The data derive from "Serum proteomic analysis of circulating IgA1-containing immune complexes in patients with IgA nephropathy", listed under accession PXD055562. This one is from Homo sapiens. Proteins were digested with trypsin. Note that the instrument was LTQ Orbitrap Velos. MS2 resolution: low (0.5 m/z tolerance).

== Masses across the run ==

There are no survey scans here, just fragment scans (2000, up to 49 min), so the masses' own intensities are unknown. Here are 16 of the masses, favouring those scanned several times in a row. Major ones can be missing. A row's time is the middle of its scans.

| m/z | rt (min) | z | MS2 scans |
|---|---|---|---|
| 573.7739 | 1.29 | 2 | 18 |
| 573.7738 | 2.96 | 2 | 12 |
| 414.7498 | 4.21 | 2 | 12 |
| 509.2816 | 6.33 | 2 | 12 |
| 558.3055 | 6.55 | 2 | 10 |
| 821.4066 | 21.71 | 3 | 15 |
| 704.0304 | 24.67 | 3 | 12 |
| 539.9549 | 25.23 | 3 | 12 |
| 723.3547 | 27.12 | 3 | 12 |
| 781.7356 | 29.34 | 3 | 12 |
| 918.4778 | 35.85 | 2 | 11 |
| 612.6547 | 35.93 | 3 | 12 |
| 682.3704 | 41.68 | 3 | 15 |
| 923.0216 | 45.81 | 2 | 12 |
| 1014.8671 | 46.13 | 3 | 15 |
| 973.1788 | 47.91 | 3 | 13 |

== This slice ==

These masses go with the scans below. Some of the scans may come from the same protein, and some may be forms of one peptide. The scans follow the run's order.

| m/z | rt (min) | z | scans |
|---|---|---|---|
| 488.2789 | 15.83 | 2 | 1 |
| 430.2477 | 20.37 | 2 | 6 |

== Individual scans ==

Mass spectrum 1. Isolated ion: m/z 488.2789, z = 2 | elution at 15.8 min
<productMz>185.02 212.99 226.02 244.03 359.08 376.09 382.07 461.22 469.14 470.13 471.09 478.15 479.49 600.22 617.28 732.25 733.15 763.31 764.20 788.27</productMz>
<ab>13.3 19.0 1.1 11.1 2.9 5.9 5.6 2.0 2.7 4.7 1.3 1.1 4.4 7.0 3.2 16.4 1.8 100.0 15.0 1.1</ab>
Peak labels: a2 (185.02), b2 (212.99), y2-H2O (226.02), y2 (244.03), y3 (359.08), b3 (376.09), y6++ (382.07), y4-H2O (469.14), y4-NH3 (470.13), y4-NH3 M+1 (471.09), b5 (617.28), b6 (732.25), b6 M+1 (733.15), y6 (763.31), y6 M+1 (764.20)
Call: LVYIQDPK (98%)
Protein: Alpha-2-macroglobulin (A2M, P01023)

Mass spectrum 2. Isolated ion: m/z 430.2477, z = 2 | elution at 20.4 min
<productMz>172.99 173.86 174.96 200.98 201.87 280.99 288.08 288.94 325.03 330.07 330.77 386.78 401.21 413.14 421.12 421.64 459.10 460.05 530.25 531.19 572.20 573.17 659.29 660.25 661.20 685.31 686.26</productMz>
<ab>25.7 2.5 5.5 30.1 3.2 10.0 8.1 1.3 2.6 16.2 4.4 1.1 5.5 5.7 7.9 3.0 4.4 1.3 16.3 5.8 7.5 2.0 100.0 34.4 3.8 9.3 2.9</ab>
Peak labels: a2 (172.99), y1 (174.96), b2 (200.98), y2 (288.08), y5++ (330.07), p-H2O++ (421.12), b5 (572.20), b5 M+1 (573.17), y5 (659.29), y5 M+1 (660.25), b6 (685.31), b6 M+1 (686.26)
Call: ISLEELR (20%); or SIEERIL (20%); or SLEERII (20%)

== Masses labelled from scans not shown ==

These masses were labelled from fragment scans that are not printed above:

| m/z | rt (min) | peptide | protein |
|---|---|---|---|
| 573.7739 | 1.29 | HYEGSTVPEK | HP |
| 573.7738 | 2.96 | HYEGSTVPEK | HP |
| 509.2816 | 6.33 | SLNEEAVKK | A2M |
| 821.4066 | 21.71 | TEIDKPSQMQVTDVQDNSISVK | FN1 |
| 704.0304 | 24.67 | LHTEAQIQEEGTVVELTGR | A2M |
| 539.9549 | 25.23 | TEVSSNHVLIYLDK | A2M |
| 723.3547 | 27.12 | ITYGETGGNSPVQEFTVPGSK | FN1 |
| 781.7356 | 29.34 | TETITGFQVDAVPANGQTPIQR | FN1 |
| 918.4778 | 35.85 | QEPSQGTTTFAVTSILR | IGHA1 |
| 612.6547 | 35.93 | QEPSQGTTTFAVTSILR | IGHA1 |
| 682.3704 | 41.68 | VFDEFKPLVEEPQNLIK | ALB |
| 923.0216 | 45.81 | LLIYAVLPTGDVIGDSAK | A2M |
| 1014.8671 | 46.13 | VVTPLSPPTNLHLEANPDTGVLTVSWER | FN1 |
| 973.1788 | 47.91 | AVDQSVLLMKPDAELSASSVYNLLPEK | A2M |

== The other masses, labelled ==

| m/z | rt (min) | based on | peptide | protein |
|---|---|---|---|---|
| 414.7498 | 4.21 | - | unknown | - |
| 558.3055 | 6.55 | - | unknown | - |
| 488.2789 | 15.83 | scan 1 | LVYIQDPK | A2M |
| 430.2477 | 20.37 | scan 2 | ISLEELR (only a guess) | - |